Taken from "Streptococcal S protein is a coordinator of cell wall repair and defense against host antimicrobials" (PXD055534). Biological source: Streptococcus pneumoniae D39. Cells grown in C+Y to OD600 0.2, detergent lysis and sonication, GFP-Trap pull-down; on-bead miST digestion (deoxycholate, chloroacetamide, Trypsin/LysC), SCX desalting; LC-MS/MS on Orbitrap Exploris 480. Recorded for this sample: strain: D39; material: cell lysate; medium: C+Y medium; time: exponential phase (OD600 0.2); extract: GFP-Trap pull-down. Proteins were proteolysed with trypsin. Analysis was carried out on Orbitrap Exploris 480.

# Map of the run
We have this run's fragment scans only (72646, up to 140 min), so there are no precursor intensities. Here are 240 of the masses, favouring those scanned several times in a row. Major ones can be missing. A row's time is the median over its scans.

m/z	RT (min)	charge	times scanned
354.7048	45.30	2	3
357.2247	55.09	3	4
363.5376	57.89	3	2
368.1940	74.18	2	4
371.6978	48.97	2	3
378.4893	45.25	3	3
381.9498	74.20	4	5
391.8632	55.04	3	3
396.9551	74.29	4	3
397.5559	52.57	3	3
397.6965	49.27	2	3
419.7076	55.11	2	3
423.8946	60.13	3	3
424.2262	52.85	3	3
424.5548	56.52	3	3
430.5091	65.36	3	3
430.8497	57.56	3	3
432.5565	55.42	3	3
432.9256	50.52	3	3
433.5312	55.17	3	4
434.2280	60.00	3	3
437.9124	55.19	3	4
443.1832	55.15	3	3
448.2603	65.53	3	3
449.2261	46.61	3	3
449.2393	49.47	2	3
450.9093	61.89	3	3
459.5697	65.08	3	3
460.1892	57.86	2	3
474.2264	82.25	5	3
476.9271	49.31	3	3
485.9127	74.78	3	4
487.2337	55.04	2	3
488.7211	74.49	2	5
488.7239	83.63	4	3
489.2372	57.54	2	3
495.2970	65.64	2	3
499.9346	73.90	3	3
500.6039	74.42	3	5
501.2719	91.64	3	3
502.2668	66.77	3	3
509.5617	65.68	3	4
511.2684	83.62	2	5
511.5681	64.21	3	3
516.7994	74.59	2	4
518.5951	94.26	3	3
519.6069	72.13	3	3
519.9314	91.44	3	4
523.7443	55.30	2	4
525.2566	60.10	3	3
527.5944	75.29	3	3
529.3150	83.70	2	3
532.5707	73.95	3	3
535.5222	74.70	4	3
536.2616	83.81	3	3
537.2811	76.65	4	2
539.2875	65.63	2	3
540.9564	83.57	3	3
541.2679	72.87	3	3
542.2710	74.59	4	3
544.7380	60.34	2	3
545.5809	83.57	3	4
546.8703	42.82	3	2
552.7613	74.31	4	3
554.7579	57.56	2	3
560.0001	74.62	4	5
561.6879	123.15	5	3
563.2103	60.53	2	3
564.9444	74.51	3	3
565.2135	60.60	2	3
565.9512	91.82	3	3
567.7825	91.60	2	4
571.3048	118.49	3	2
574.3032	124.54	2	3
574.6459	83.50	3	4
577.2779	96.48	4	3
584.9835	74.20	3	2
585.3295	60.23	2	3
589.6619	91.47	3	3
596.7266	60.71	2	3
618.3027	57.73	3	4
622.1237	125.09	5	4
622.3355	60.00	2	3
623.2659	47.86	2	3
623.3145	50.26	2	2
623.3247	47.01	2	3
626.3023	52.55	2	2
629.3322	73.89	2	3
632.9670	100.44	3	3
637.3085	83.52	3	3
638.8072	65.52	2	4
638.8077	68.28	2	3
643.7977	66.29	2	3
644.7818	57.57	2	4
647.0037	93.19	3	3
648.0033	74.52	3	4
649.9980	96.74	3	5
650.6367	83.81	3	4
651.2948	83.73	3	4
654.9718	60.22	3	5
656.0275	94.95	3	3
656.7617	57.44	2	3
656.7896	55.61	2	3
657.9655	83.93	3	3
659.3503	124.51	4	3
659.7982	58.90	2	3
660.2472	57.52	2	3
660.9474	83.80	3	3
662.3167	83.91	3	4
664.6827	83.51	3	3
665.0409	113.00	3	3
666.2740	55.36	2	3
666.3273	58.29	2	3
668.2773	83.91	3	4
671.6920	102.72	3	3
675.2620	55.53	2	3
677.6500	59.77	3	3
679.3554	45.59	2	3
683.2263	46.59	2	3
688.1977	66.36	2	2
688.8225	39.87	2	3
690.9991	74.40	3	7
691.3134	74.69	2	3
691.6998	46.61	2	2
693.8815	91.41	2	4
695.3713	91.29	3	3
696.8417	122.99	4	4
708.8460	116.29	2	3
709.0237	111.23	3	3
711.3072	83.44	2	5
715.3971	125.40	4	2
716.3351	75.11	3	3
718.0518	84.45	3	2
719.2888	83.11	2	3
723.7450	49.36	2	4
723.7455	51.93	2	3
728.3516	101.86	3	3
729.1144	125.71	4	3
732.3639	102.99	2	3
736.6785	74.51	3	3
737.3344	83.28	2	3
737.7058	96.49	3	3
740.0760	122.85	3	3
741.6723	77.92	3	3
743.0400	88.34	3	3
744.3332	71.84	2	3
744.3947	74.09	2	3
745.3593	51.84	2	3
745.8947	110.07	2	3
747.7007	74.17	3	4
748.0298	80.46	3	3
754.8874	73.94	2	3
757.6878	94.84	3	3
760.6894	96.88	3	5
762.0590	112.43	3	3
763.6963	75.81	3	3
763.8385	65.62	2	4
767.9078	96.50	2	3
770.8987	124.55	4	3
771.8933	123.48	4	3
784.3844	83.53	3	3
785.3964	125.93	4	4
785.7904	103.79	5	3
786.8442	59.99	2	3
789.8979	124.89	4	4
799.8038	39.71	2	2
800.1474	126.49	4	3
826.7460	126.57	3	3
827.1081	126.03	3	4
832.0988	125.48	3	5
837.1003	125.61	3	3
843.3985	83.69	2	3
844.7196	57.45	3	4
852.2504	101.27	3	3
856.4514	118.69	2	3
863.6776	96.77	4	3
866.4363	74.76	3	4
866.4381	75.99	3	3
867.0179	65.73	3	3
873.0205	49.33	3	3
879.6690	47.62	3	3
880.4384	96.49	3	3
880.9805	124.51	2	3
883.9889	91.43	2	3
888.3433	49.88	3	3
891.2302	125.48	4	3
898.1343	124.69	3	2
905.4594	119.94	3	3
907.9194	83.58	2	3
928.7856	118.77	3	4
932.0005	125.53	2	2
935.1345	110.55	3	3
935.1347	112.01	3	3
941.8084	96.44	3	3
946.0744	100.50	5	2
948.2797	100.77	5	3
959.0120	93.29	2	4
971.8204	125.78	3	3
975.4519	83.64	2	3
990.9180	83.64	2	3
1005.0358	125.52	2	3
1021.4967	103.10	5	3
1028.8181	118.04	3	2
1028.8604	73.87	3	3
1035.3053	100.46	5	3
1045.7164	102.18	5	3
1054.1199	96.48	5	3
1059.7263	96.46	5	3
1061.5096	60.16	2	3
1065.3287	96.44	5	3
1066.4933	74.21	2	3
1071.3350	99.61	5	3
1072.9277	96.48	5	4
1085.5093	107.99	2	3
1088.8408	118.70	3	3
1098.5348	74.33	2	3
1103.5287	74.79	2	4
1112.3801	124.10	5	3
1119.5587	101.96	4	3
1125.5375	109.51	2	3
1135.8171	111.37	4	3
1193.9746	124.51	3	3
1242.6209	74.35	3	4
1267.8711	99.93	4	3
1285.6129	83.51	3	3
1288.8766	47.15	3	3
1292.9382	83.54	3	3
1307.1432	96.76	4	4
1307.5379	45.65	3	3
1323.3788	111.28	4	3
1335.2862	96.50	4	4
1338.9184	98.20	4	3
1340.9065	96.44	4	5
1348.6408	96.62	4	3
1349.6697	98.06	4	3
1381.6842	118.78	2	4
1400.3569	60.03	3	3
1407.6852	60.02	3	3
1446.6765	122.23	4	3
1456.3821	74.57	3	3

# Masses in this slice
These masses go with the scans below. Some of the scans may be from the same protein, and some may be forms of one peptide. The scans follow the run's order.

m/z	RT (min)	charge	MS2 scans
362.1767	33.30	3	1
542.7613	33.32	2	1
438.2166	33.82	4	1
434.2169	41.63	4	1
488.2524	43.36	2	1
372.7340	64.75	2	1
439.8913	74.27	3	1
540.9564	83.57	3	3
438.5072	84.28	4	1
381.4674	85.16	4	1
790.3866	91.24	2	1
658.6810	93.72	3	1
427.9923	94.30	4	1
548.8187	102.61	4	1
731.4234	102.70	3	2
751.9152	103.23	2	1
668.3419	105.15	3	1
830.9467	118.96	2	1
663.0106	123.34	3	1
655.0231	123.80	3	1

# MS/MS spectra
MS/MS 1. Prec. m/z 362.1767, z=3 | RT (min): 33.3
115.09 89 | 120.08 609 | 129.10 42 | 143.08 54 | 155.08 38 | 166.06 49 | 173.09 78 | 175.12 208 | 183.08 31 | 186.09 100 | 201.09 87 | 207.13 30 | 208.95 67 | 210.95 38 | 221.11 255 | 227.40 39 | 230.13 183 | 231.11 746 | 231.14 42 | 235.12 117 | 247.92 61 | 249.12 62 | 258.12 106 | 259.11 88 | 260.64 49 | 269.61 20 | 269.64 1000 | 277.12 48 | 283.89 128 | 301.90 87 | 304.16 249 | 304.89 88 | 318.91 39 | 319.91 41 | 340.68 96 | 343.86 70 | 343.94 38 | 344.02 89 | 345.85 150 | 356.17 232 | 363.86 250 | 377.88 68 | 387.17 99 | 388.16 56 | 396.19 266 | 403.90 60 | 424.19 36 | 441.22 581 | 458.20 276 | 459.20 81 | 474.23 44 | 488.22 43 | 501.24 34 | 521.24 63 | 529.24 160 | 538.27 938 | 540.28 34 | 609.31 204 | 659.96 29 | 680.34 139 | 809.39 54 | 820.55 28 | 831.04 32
ID: QFEAAPHER
Conf.: 99%
Protein: Tyrosine--tRNA ligase (tyrS, Q04I74)
Matched peaks: 175.12 y1+; 304.16 y2+; 441.22 y3+; 221.11 y3++; 538.27 y4+; 269.64 y4++; 609.31 y5+; 680.34 y6+; 340.68 y6++; 809.39 y7+; 424.19 y3-NH3+; 521.24 y4-NH3+; 260.64 y4-H2O++; 396.19 y7-H2O++; 258.12 b2-H2O+; 259.11 b2-NH3+; 387.17 b3-H2O+; 458.20 b4-H2O+; 529.24 b5-H2O+; 356.17 parent-H2O+++; 115.09 int. AA-CO; 143.08 int. AA; 173.09 int. EA-CO; 183.08 int. EA-H2O; 201.09 int. EA; 207.13 int. PH-CO; 235.12 int. PH; 249.12 int. FE-CO; 277.12 int. FE; 120.08 immonium F

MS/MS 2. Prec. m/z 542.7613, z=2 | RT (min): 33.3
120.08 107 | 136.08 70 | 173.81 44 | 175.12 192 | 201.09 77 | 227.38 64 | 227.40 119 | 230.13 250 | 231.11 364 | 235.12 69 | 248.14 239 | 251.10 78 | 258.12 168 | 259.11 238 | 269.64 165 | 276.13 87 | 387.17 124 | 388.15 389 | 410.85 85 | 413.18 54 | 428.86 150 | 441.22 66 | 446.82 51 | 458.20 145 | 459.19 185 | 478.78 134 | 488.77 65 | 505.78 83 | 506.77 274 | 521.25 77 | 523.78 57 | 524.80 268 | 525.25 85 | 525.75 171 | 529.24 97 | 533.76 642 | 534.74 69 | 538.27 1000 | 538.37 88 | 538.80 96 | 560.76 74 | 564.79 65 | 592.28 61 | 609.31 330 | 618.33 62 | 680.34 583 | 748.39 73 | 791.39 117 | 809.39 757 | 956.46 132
Same neutral mass as scan 1, in a different charge state and at about the same time. Shared peaks include scan 1's y1+, y3+, y4+, y4++, y5+, y6+ and y7+.
ID: QFEAAPHER
Conf.: 99%
Protein: Tyrosine--tRNA ligase (tyrS, Q04I74)
Matched peaks: 175.12 y1+; 441.22 y3+; 538.27 y4+; 269.64 y4++; 609.31 y5+; 680.34 y6+; 809.39 y7+; 956.46 y8+; 276.13 b2+; 521.25 y4-NH3+; 592.28 y5-NH3+; 258.12 b2-H2O+; 259.11 b2-NH3+; 387.17 b3-H2O+; 388.15 b3-NH3+; 458.20 b4-H2O+; 459.19 b4-NH3+; 529.24 b5-H2O+; 248.14 a2+; 533.76 parent-H2O++; 235.12 int. PH; 120.08 immonium F

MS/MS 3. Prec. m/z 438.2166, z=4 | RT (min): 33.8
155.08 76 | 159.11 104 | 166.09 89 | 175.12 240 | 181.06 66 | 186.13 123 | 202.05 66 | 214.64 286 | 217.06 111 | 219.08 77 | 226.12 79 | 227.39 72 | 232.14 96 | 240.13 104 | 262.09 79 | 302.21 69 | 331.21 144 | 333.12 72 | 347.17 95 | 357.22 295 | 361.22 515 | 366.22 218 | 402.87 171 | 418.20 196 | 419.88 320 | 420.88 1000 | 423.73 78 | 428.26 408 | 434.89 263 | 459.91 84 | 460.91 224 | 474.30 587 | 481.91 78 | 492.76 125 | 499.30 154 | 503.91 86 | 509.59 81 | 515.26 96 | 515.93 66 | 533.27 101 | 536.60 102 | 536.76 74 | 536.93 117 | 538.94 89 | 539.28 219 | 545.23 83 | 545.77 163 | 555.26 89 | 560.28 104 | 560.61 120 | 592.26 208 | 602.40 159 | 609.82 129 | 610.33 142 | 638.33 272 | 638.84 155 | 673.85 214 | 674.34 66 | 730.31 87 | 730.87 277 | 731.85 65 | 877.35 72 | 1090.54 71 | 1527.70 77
ID: AAM[Oxidation]NAGKEDDEKISVR
Conf.: 99%
Protein: FeS assembly ATPase SufC (sufC, A0A0H2ZRV3)
Matched peaks: 175.12 y1+; 361.22 y3+; 474.30 y4+; 602.40 y5+; 366.22 y6++; 423.73 y7++; 1090.54 y9+; 545.77 y9++; 609.82 y10++; 638.33 y11++; 673.85 y12++; 730.87 y13++; 536.60 y14+++; 560.28 y15+++; 357.22 y6-H2O++; 536.76 y9-H2O++; 226.12 b3-CH4SO+; 730.31 b14-NH3++; 333.12 int. AM[Oxidation]N; 536.93 y14+++ isotope; 560.61 y15+++ isotope

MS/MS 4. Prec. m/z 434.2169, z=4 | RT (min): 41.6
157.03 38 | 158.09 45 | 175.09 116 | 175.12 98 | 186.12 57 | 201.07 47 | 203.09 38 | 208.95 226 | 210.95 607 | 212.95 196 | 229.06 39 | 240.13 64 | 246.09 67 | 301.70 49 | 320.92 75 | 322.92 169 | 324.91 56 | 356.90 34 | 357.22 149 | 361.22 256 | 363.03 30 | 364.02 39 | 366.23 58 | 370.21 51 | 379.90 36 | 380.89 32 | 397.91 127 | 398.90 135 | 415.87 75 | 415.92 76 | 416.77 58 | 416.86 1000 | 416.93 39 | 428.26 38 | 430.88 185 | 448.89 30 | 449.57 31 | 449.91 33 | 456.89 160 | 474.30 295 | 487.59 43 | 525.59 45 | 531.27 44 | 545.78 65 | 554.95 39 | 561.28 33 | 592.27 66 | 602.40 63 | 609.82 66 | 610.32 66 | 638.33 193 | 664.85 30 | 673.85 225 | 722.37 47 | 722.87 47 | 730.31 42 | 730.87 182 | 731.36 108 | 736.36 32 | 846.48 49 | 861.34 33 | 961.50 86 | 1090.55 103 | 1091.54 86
Compared with scan 3, the neutral mass is about 16.00 Da lighter. Recurring here: that scan's y5+, y6++, y9+, y9++, y10++, y11++, y12++ and y13++. Moved by the same mass, divided by the ion's charge: that scan's y14+++ to 531.27, y15+++ to 554.95.
ID: AAMNAGKEDDEKISVR
Conf.: 99%
Protein: FeS assembly ATPase SufC (sufC, A0A0H2ZRV3)
Matched peaks: 175.12 y1+; 361.22 y3+; 474.30 y4+; 602.40 y5+; 301.70 y5++; 366.23 y6++; 846.48 y7+; 961.50 y8+; 1090.55 y9+; 545.78 y9++; 609.82 y10++; 638.33 y11++; 673.85 y12++; 449.57 y12+++; 730.87 y13++; 487.59 y13+++; 531.27 y14+++; 554.95 y15+++; 158.09 y1-NH3+; 357.22 y6-H2O++; 664.85 y12-H2O++; 722.37 y13-NH3++; 449.91 y12+++ isotope; 610.32 y10++ isotope; 722.87 y13-NH3++ isotope

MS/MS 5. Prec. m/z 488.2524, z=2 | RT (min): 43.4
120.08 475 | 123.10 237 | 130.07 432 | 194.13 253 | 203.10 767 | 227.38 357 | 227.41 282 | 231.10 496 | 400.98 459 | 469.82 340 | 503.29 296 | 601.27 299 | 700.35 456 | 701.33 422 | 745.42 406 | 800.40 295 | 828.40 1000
ID: TELEGAVEK
Conf.: 95%
Protein: CsbD-like domain-containing protein (SPD_1360, A0A0H2ZP97)
Matched peaks: 503.29 y5+; 745.42 y7+; 231.10 b2+; 601.27 b6+; 700.35 b7+; 203.10 a2+

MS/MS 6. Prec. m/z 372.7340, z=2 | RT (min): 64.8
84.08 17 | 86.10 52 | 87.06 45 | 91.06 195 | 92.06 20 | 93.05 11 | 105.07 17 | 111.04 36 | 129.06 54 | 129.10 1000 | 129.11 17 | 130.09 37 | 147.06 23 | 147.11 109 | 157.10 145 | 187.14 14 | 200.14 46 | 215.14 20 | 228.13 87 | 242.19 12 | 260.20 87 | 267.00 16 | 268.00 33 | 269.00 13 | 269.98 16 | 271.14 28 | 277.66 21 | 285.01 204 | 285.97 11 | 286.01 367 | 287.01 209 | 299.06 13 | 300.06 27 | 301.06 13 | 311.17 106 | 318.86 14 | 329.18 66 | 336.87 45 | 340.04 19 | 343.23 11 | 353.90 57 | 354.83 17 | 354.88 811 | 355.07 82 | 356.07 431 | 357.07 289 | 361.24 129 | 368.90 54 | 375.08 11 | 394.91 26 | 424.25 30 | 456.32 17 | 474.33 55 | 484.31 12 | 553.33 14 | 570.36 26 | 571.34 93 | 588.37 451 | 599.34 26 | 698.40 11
ID: GVNLTLK
Conf.: 95%
Protein: FeS assembly ATPase SufC (sufC, A0A0H2ZRV3)
Matched peaks: 147.11 y1+; 260.20 y2+; 361.24 y3+; 474.33 y4+; 588.37 y5+; 157.10 b2+; 271.14 b3+; 130.09 y1-NH3+; 242.19 y2-H2O+; 343.23 y3-H2O+; 456.32 y4-H2O+; 570.36 y5-H2O+; 571.34 y5-NH3+; 129.10 a2+; 311.17 int. NLT-H2O; 329.18 int. NLT; 84.08 immonium K-NH3; 86.10 immonium L/I; 87.06 immonium N

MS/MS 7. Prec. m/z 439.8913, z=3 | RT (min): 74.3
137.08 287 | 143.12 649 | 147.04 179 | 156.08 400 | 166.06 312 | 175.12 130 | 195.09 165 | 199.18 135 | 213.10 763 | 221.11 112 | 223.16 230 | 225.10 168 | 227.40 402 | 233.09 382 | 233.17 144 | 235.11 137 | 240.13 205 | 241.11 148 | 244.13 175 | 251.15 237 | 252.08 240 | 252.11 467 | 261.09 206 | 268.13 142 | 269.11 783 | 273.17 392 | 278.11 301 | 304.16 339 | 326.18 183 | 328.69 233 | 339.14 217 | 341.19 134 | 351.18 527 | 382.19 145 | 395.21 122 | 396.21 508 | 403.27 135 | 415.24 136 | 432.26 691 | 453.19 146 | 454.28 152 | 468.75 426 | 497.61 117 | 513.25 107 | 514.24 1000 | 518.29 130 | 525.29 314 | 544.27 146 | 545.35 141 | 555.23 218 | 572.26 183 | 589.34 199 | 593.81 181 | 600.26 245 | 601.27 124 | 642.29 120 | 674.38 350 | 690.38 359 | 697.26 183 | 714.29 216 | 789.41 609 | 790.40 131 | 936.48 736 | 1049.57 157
ID: MHIFDELKER
Conf.: 99%
Protein: Tyrosine--tRNA ligase (tyrS, Q04I74)
Matched peaks: 175.12 y1+; 304.16 y2+; 432.26 y3+; 545.35 y4+; 273.17 y4++; 674.38 y5+; 789.41 y6+; 395.21 y6++; 936.48 y7+; 468.75 y7++; 1049.57 y8+; 525.29 y8++; 593.81 y9++; 396.21 y9+++; 269.11 b2+; 382.19 b3+; 415.24 y3-NH3+; 328.69 y5-H2O++; 241.11 a2+; 513.25 int. HIFD

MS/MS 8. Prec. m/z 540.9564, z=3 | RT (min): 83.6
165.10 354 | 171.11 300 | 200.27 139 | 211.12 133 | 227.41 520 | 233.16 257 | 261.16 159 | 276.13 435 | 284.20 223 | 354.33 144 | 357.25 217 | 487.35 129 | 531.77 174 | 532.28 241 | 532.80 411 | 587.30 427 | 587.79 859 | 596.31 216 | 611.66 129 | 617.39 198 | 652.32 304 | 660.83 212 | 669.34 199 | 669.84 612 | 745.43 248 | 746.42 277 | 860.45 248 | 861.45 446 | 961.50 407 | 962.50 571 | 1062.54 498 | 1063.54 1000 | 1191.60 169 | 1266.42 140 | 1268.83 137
ID: GLIFQTTDEEALRK
Conf.: 90%
Protein: Tyrosine--tRNA ligase (tyrS, Q04I74)
Matched peaks: 745.43 y6+; 860.45 y7+; 961.50 y8+; 1062.54 y9+; 531.77 y9++; 669.34 y11++; 171.11 b2+; 284.20 b3+; 587.30 y10-NH3++; 660.83 y11-NH3++

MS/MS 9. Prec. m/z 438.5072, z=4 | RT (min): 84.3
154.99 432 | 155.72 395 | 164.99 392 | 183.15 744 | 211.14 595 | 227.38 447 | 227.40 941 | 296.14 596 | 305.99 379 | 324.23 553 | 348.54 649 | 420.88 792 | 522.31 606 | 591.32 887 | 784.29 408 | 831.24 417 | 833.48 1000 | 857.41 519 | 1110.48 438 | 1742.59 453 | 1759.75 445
ID: TGHVITVPLITDATGKK
Conf.: 60%
Protein: Tyrosine--tRNA ligase (tyrS, Q04I74), if the peptide is right
Matched peaks: 833.48 y8+; 522.31 y10++; 348.54 y10+++; 296.14 b3+; 591.32 b6-H2O+; 324.23 int. PLI

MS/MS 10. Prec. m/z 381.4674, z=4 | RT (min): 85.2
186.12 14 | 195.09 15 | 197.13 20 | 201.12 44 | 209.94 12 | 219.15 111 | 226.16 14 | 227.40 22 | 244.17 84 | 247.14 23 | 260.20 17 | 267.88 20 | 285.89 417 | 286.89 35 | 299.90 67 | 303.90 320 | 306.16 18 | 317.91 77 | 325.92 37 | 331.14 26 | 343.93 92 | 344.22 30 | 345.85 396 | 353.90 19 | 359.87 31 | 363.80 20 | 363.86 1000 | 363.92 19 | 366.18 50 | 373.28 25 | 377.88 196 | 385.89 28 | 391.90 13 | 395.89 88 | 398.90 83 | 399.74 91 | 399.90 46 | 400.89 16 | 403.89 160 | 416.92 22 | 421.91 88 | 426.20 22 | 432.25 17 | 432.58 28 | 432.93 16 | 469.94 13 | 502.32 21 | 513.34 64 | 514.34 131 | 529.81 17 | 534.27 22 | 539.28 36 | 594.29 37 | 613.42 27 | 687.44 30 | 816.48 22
ID: DLHVEIEGKEILK
Conf.: 90%
Protein: FeS assembly ATPase SufC (sufC, A0A0H2ZRV3)
Matched peaks: 260.20 y2+; 373.28 y3+; 502.32 y4+; 687.44 y6+; 344.22 y6++; 816.48 y7+; 529.81 y9++; 432.25 y11+++; 469.94 y12+++; 366.18 b3+; 594.29 b5+; 399.74 y7-H2O++; 201.12 a2+

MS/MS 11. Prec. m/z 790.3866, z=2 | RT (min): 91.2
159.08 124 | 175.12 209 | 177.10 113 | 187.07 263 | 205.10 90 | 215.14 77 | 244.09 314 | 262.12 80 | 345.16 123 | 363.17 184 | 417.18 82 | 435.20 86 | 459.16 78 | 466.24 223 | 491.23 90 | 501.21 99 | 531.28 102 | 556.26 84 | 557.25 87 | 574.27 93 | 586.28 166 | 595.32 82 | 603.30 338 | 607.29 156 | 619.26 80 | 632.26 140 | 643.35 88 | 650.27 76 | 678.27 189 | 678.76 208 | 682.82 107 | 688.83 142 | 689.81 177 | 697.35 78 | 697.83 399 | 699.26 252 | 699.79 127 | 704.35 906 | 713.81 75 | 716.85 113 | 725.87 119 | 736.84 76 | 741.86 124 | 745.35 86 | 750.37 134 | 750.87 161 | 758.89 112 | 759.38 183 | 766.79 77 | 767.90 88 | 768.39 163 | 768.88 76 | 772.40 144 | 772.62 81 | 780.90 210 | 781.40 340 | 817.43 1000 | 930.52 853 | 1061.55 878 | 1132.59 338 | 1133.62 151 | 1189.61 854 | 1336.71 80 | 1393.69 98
ID: GEGFGAMIITHYQR
Conf.: 99%
Protein: FeS assembly ATPase SufC (sufC, A0A0H2ZRV3)
Matched peaks: 175.12 y1+; 466.24 y3+; 603.30 y4+; 704.35 y5+; 817.43 y6+; 930.52 y7+; 1061.55 y8+; 531.28 y8++; 1132.59 y9+; 1189.61 y10+; 1393.69 y12+; 697.35 y12++; 187.07 b2+; 244.09 b3+; 501.21 b6-H2O+; 159.08 a2+; 177.10 int. GF-CO; 205.10 int. GF; 215.14 int. IT; 262.12 int. GFG

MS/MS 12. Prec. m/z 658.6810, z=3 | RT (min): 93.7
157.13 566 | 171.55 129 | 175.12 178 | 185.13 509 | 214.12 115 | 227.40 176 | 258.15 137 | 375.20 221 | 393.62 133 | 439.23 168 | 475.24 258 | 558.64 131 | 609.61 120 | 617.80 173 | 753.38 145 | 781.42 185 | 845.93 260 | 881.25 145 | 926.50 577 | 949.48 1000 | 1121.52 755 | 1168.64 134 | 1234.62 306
ID: ALVGGATGLIGDPSFKDAER
Conf.: 90%
Protein: Tyrosine--tRNA ligase (tyrS, Q04I74)
Matched peaks: 175.12 y1+; 375.20 y3+; 949.48 y8+; 475.24 y8++; 1121.52 y10+; 1234.62 y11+; 617.80 y11++; 753.38 y14++; 845.93 y17++; 185.13 b2+; 157.13 a2+; 214.12 int. VGG

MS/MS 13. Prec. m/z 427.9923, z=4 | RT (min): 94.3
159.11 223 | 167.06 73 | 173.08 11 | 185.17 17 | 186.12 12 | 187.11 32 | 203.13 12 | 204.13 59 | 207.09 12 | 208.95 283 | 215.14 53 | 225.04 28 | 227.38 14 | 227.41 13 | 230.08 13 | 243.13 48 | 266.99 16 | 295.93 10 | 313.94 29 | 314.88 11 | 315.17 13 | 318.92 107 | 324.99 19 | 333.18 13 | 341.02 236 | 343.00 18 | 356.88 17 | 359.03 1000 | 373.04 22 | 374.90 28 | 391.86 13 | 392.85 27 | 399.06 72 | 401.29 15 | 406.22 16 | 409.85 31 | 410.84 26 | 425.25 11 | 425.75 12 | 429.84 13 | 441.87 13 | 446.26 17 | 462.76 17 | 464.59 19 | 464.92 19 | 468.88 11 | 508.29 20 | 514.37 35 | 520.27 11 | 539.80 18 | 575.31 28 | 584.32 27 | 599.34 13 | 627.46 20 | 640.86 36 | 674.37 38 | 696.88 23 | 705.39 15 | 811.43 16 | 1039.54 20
ID: SVLEIKDLHVEIEGK
Conf.: 50%
Other candidates: SVIEIKDLHVEIEGK, probability 50%
The sequence fits with Ile and with Leu.
Protein: FeS assembly ATPase SufC (sufC, A0A0H2ZRV3)
Matched peaks, assuming the first: 204.13 y2+; 333.18 y3+; 446.26 y4+; 575.31 y5+; 674.37 y6+; 811.43 y7+; 406.22 y7++; 462.76 y8++; 1039.54 y9+; 520.27 y9++; 584.32 y10++; 640.86 y11++; 705.39 y12++; 508.29 y13+++; 187.11 b2+; 186.12 y2-H2O+; 315.17 y3-H2O+; 159.11 a2+

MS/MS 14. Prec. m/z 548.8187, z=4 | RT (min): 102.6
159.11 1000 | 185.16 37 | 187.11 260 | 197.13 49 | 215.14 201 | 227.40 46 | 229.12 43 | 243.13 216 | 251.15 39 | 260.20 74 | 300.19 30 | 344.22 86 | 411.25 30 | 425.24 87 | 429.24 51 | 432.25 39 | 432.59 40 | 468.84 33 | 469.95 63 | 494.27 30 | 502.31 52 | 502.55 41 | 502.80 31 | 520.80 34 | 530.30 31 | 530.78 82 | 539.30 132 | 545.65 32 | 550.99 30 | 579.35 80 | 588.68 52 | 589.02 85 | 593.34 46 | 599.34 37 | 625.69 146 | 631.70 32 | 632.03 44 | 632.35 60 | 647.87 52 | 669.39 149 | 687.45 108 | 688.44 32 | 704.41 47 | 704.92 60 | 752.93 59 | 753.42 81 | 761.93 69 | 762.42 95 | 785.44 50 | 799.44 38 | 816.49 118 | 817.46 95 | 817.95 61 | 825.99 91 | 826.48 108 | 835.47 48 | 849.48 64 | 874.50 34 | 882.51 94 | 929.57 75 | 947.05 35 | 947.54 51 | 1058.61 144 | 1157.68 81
ID: SVLEIKDLHVEIEGKEILK
Conf.: 50%
Other candidates: SVIEIKDLHVEIEGKEILK, probability 50%
The sequence fits with Ile and with Leu.
Protein: FeS assembly ATPase SufC (sufC, A0A0H2ZRV3)
Matched peaks, assuming the first: 260.20 y2+; 687.45 y6+; 344.22 y6++; 816.49 y7+; 929.57 y8+; 1058.61 y9+; 1157.68 y10+; 579.35 y10++; 647.87 y11++; 432.25 y11+++; 704.41 y12++; 469.95 y12+++; 761.93 y13++; 825.99 y14++; 550.99 y14+++; 882.51 y15++; 588.68 y15+++; 947.05 y16++; 631.70 y16+++; 669.39 y17+++; 187.11 b2+; 300.19 b3+; 429.24 b4+; 785.44 b7+; 632.35 b11++; 753.42 b13++; 799.44 y7-NH3+; 520.80 y9-H2O++; 752.93 y13-H2O++; 817.46 y14-NH3++; 159.11 a2+; 215.14 int. LE-CO; 229.12 int. DL; 243.13 int. LE; 251.15 int. LH; 432.59 y11+++ isotope; 589.02 y15+++ isotope; 632.03 y16+++ isotope; 704.92 y12++ isotope; 762.42 y13++ isotope; 947.54 y16++ isotope

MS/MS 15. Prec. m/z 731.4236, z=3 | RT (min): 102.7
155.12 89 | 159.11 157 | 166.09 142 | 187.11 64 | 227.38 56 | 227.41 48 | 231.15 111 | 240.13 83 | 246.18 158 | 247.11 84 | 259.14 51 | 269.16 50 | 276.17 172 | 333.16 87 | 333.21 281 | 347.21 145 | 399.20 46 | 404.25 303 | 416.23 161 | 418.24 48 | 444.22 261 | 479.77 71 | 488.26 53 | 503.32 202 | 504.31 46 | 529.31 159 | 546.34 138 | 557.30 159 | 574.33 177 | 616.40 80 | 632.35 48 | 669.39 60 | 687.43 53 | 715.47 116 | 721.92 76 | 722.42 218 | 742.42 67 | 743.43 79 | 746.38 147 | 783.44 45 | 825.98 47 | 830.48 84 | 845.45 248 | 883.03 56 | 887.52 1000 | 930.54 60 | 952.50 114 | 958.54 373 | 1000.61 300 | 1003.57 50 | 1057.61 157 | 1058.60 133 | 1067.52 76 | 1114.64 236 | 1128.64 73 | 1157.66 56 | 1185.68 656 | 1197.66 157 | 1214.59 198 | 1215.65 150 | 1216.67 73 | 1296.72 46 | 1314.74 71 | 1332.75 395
ID: SVLEIKDLHVEIEGKEILK
Conf.: 45%
Other candidates: SVIEIKDLHVEIEGKEILK, probability 45%
The sequence fits with Ile and with Leu.
Protein: FeS assembly ATPase SufC (sufC, A0A0H2ZRV3)
Matched peaks, assuming the first: 687.43 y6+; 1058.60 y9+; 1157.66 y10+; 825.98 y14++; 1003.57 y17++; 187.11 b2+; 632.35 b11++; 958.54 b17-NH3++; 159.11 a2+

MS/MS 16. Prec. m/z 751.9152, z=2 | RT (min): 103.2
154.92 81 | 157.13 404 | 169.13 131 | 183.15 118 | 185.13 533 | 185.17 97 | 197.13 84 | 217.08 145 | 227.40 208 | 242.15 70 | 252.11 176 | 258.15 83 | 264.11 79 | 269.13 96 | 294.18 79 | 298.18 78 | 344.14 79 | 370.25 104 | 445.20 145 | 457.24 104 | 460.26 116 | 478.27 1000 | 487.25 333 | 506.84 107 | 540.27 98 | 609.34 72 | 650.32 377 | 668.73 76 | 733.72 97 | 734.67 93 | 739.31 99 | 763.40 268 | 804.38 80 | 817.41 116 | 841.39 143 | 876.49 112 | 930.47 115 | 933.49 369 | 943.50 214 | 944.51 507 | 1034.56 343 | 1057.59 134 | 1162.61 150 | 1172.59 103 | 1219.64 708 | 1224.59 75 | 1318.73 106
Compared with scan 12, the neutral mass is about 471.21 Da lighter. The peaks in common include that scan's b2+. Moved by the same mass: scan 12's y8+ to 478.27 (y4+ here), y10+ to 650.32 (y6+ here), y11+ to 763.40 (y7+ here).
ID: ALVGGATGLIGDPSFK
Conf.: 99%
Protein: Tyrosine--tRNA ligase (tyrS, Q04I74)
Matched peaks: 294.18 y2+; 478.27 y4+; 650.32 y6+; 763.40 y7+; 876.49 y8+; 933.49 y9+; 1034.56 y10+; 1162.61 y12+; 1219.64 y13+; 185.13 b2+; 460.26 y4-H2O+; 609.34 b8-H2O+; 157.13 a2+

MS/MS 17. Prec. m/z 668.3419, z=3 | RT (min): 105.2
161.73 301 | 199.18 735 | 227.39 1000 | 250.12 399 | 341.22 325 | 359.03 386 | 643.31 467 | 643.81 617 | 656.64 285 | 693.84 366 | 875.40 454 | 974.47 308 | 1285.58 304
ID: LLNYITPDVVHVM[Oxidation]MEGR
Conf.: 50%
Other candidates: LLNYITPDVVHVMM[Oxidation]EGR, probability 40%
The doubt is over which residue is modified.
Protein: FeS assembly ATPase SufC (sufC, A0A0H2ZRV3)
Matched peaks, assuming the first: 875.40 y7+; 974.47 y8+; 1285.58 y11+; 643.31 y11++; 341.22 b3+; 199.18 a2+; 643.81 y11++ isotope

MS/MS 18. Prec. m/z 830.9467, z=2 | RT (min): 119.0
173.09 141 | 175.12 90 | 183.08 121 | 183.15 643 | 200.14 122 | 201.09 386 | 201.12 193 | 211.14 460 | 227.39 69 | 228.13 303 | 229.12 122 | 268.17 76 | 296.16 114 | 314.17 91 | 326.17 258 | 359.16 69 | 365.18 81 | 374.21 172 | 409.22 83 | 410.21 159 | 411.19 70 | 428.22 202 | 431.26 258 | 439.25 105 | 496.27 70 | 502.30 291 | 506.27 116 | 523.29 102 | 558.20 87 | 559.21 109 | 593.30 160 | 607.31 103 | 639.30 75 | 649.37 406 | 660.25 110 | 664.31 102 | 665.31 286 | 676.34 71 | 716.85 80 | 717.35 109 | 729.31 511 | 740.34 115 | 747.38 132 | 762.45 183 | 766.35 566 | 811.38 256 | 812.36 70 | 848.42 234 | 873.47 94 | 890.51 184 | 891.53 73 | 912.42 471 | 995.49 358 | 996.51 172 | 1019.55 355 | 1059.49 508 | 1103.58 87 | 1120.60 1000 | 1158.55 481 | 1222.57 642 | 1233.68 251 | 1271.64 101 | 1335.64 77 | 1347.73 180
ID: EALNITEQLFAGNIK
Conf.: 99%
Protein: Tyrosine--tRNA ligase (tyrS, Q04I74)
Matched peaks: 431.26 y4+; 502.30 y5+; 649.37 y6+; 762.45 y7+; 890.51 y8+; 1019.55 y9+; 1120.60 y10+; 1233.68 y11+; 1347.73 y12+; 201.09 b2+; 314.17 b3+; 428.22 b4+; 873.47 y8-NH3+; 1103.58 y10-NH3+; 183.08 b2-H2O+; 296.16 b3-H2O+; 410.21 b4-H2O+; 411.19 b4-NH3+; 523.29 b5-H2O+; 995.49 b9-NH3+; 173.09 a2+; 359.16 int. TEQ

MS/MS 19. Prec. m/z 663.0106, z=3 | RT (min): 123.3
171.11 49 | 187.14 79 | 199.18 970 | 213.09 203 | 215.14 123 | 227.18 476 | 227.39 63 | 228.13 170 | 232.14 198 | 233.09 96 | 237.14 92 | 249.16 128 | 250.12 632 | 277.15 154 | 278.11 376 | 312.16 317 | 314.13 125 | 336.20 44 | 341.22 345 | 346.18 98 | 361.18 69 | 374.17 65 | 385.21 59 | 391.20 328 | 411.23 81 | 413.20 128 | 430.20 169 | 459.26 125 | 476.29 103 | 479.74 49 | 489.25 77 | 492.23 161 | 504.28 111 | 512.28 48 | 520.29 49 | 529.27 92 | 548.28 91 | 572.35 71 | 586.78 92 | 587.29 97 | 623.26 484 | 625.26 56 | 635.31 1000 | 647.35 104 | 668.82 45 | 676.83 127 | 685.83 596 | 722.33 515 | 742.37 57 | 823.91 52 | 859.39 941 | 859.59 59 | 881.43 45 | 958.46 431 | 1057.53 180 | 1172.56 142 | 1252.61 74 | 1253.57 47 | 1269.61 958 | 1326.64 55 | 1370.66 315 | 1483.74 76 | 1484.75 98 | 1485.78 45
ID: LLNYITPDVVHVMMEGR
Conf.: 99%
Protein: FeS assembly ATPase SufC (sufC, A0A0H2ZRV3)
Matched peaks: 232.14 y2+; 361.18 y3+; 492.23 y4+; 623.26 y5+; 722.33 y6+; 859.39 y7+; 430.20 y7++; 958.46 y8+; 479.74 y8++; 1057.53 y9+; 529.27 y9++; 1172.56 y10+; 586.78 y10++; 1269.61 y11+; 635.31 y11++; 1370.66 y12+; 685.83 y12++; 1483.74 y13+; 742.37 y13++; 823.91 y14++; 227.18 b2+; 341.22 b3+; 504.28 b4+; 676.83 y12-H2O++; 199.18 a2+; 476.29 a4+; 187.14 int. IT-CO; 213.09 int. PD; 215.14 int. IT; 228.13 int. LN; 237.14 int. VH; 249.16 int. YI-CO; 250.12 int. NY-CO; 277.15 int. YI; 278.11 int. NY; 312.16 int. PDV; 314.13 int. TPD; 336.20 int. VVH; 391.20 int. LNY; 411.23 int. PDVV; 413.20 int. TPDV; 548.28 int. PDVVH; 587.29 y10++ isotope; 1484.75 y13+ isotope

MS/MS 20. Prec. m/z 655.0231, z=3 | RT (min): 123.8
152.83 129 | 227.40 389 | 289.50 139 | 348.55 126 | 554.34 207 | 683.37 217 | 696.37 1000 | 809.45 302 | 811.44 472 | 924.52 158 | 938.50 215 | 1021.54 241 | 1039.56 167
ID: AIREPEIETIQEFFLK
Conf.: 90%
Protein: Uncharacterized protein (SPD_0714, A0A0H2ZM10)
Matched peaks: 683.37 y5+; 811.44 y6+; 924.52 y7+; 696.37 b6+; 809.45 b7+; 938.50 b8+; 1039.56 b9+; 1021.54 b9-H2O+

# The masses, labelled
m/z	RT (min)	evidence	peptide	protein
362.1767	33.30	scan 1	QFEAAPHER	tyrS
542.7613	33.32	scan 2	QFEAAPHER	tyrS
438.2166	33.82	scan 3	AAM[Oxidation]NAGKEDDEKISVR	sufC
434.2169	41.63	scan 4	AAMNAGKEDDEKISVR	sufC
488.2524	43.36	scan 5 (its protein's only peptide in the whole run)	TELEGAVEK	CsbD-like domain-containing protein (A0A0H2ZP97) (rests on one peptide)
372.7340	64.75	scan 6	GVNLTLK	sufC
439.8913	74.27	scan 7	MHIFDELKER	tyrS
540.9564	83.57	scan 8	GLIFQTTDEEALRK	tyrS
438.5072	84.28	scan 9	TGHVITVPLITDATGKK (uncertain)	tyrS, if the peptide is right
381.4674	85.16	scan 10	DLHVEIEGKEILK	sufC
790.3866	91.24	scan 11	GEGFGAMIITHYQR	sufC
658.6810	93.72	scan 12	ALVGGATGLIGDPSFKDAER	tyrS
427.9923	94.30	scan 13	SVLEIKDLHVEIEGK (I or L uncertain)	sufC
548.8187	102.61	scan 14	SVLEIKDLHVEIEGKEILK (I or L uncertain)	sufC
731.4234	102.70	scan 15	SVLEIKDLHVEIEGKEILK (I or L uncertain)	sufC
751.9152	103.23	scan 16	ALVGGATGLIGDPSFK	tyrS
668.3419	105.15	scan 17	LLNYITPDVVHVM[Oxidation]MEGR (site uncertain)	sufC
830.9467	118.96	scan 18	EALNITEQLFAGNIK	tyrS
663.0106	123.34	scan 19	LLNYITPDVVHVMMEGR	sufC
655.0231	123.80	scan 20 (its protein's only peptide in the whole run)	AIREPEIETIQEFFLK	Uncharacterized protein (A0A0H2ZM10) (rests on one peptide)

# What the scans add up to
- Scans 1, 2, 7, 8, 12, 16 and 18: 6 peptides of Tyrosine--tRNA ligase (tyrS, Q04I74). These scans cover residues 1-24, 67-86, 283-291 and 313-327 of its 418 residues. Scan 9 may belong here too.
- Scans 3, 4, 6, 10, 11, 13, 14, 15, 17 and 19: 7 peptides of FeS assembly ATPase SufC (sufC, A0A0H2ZRV3). These scans cover residues 2-27, 103-118 and 193-223 of its 256 residues.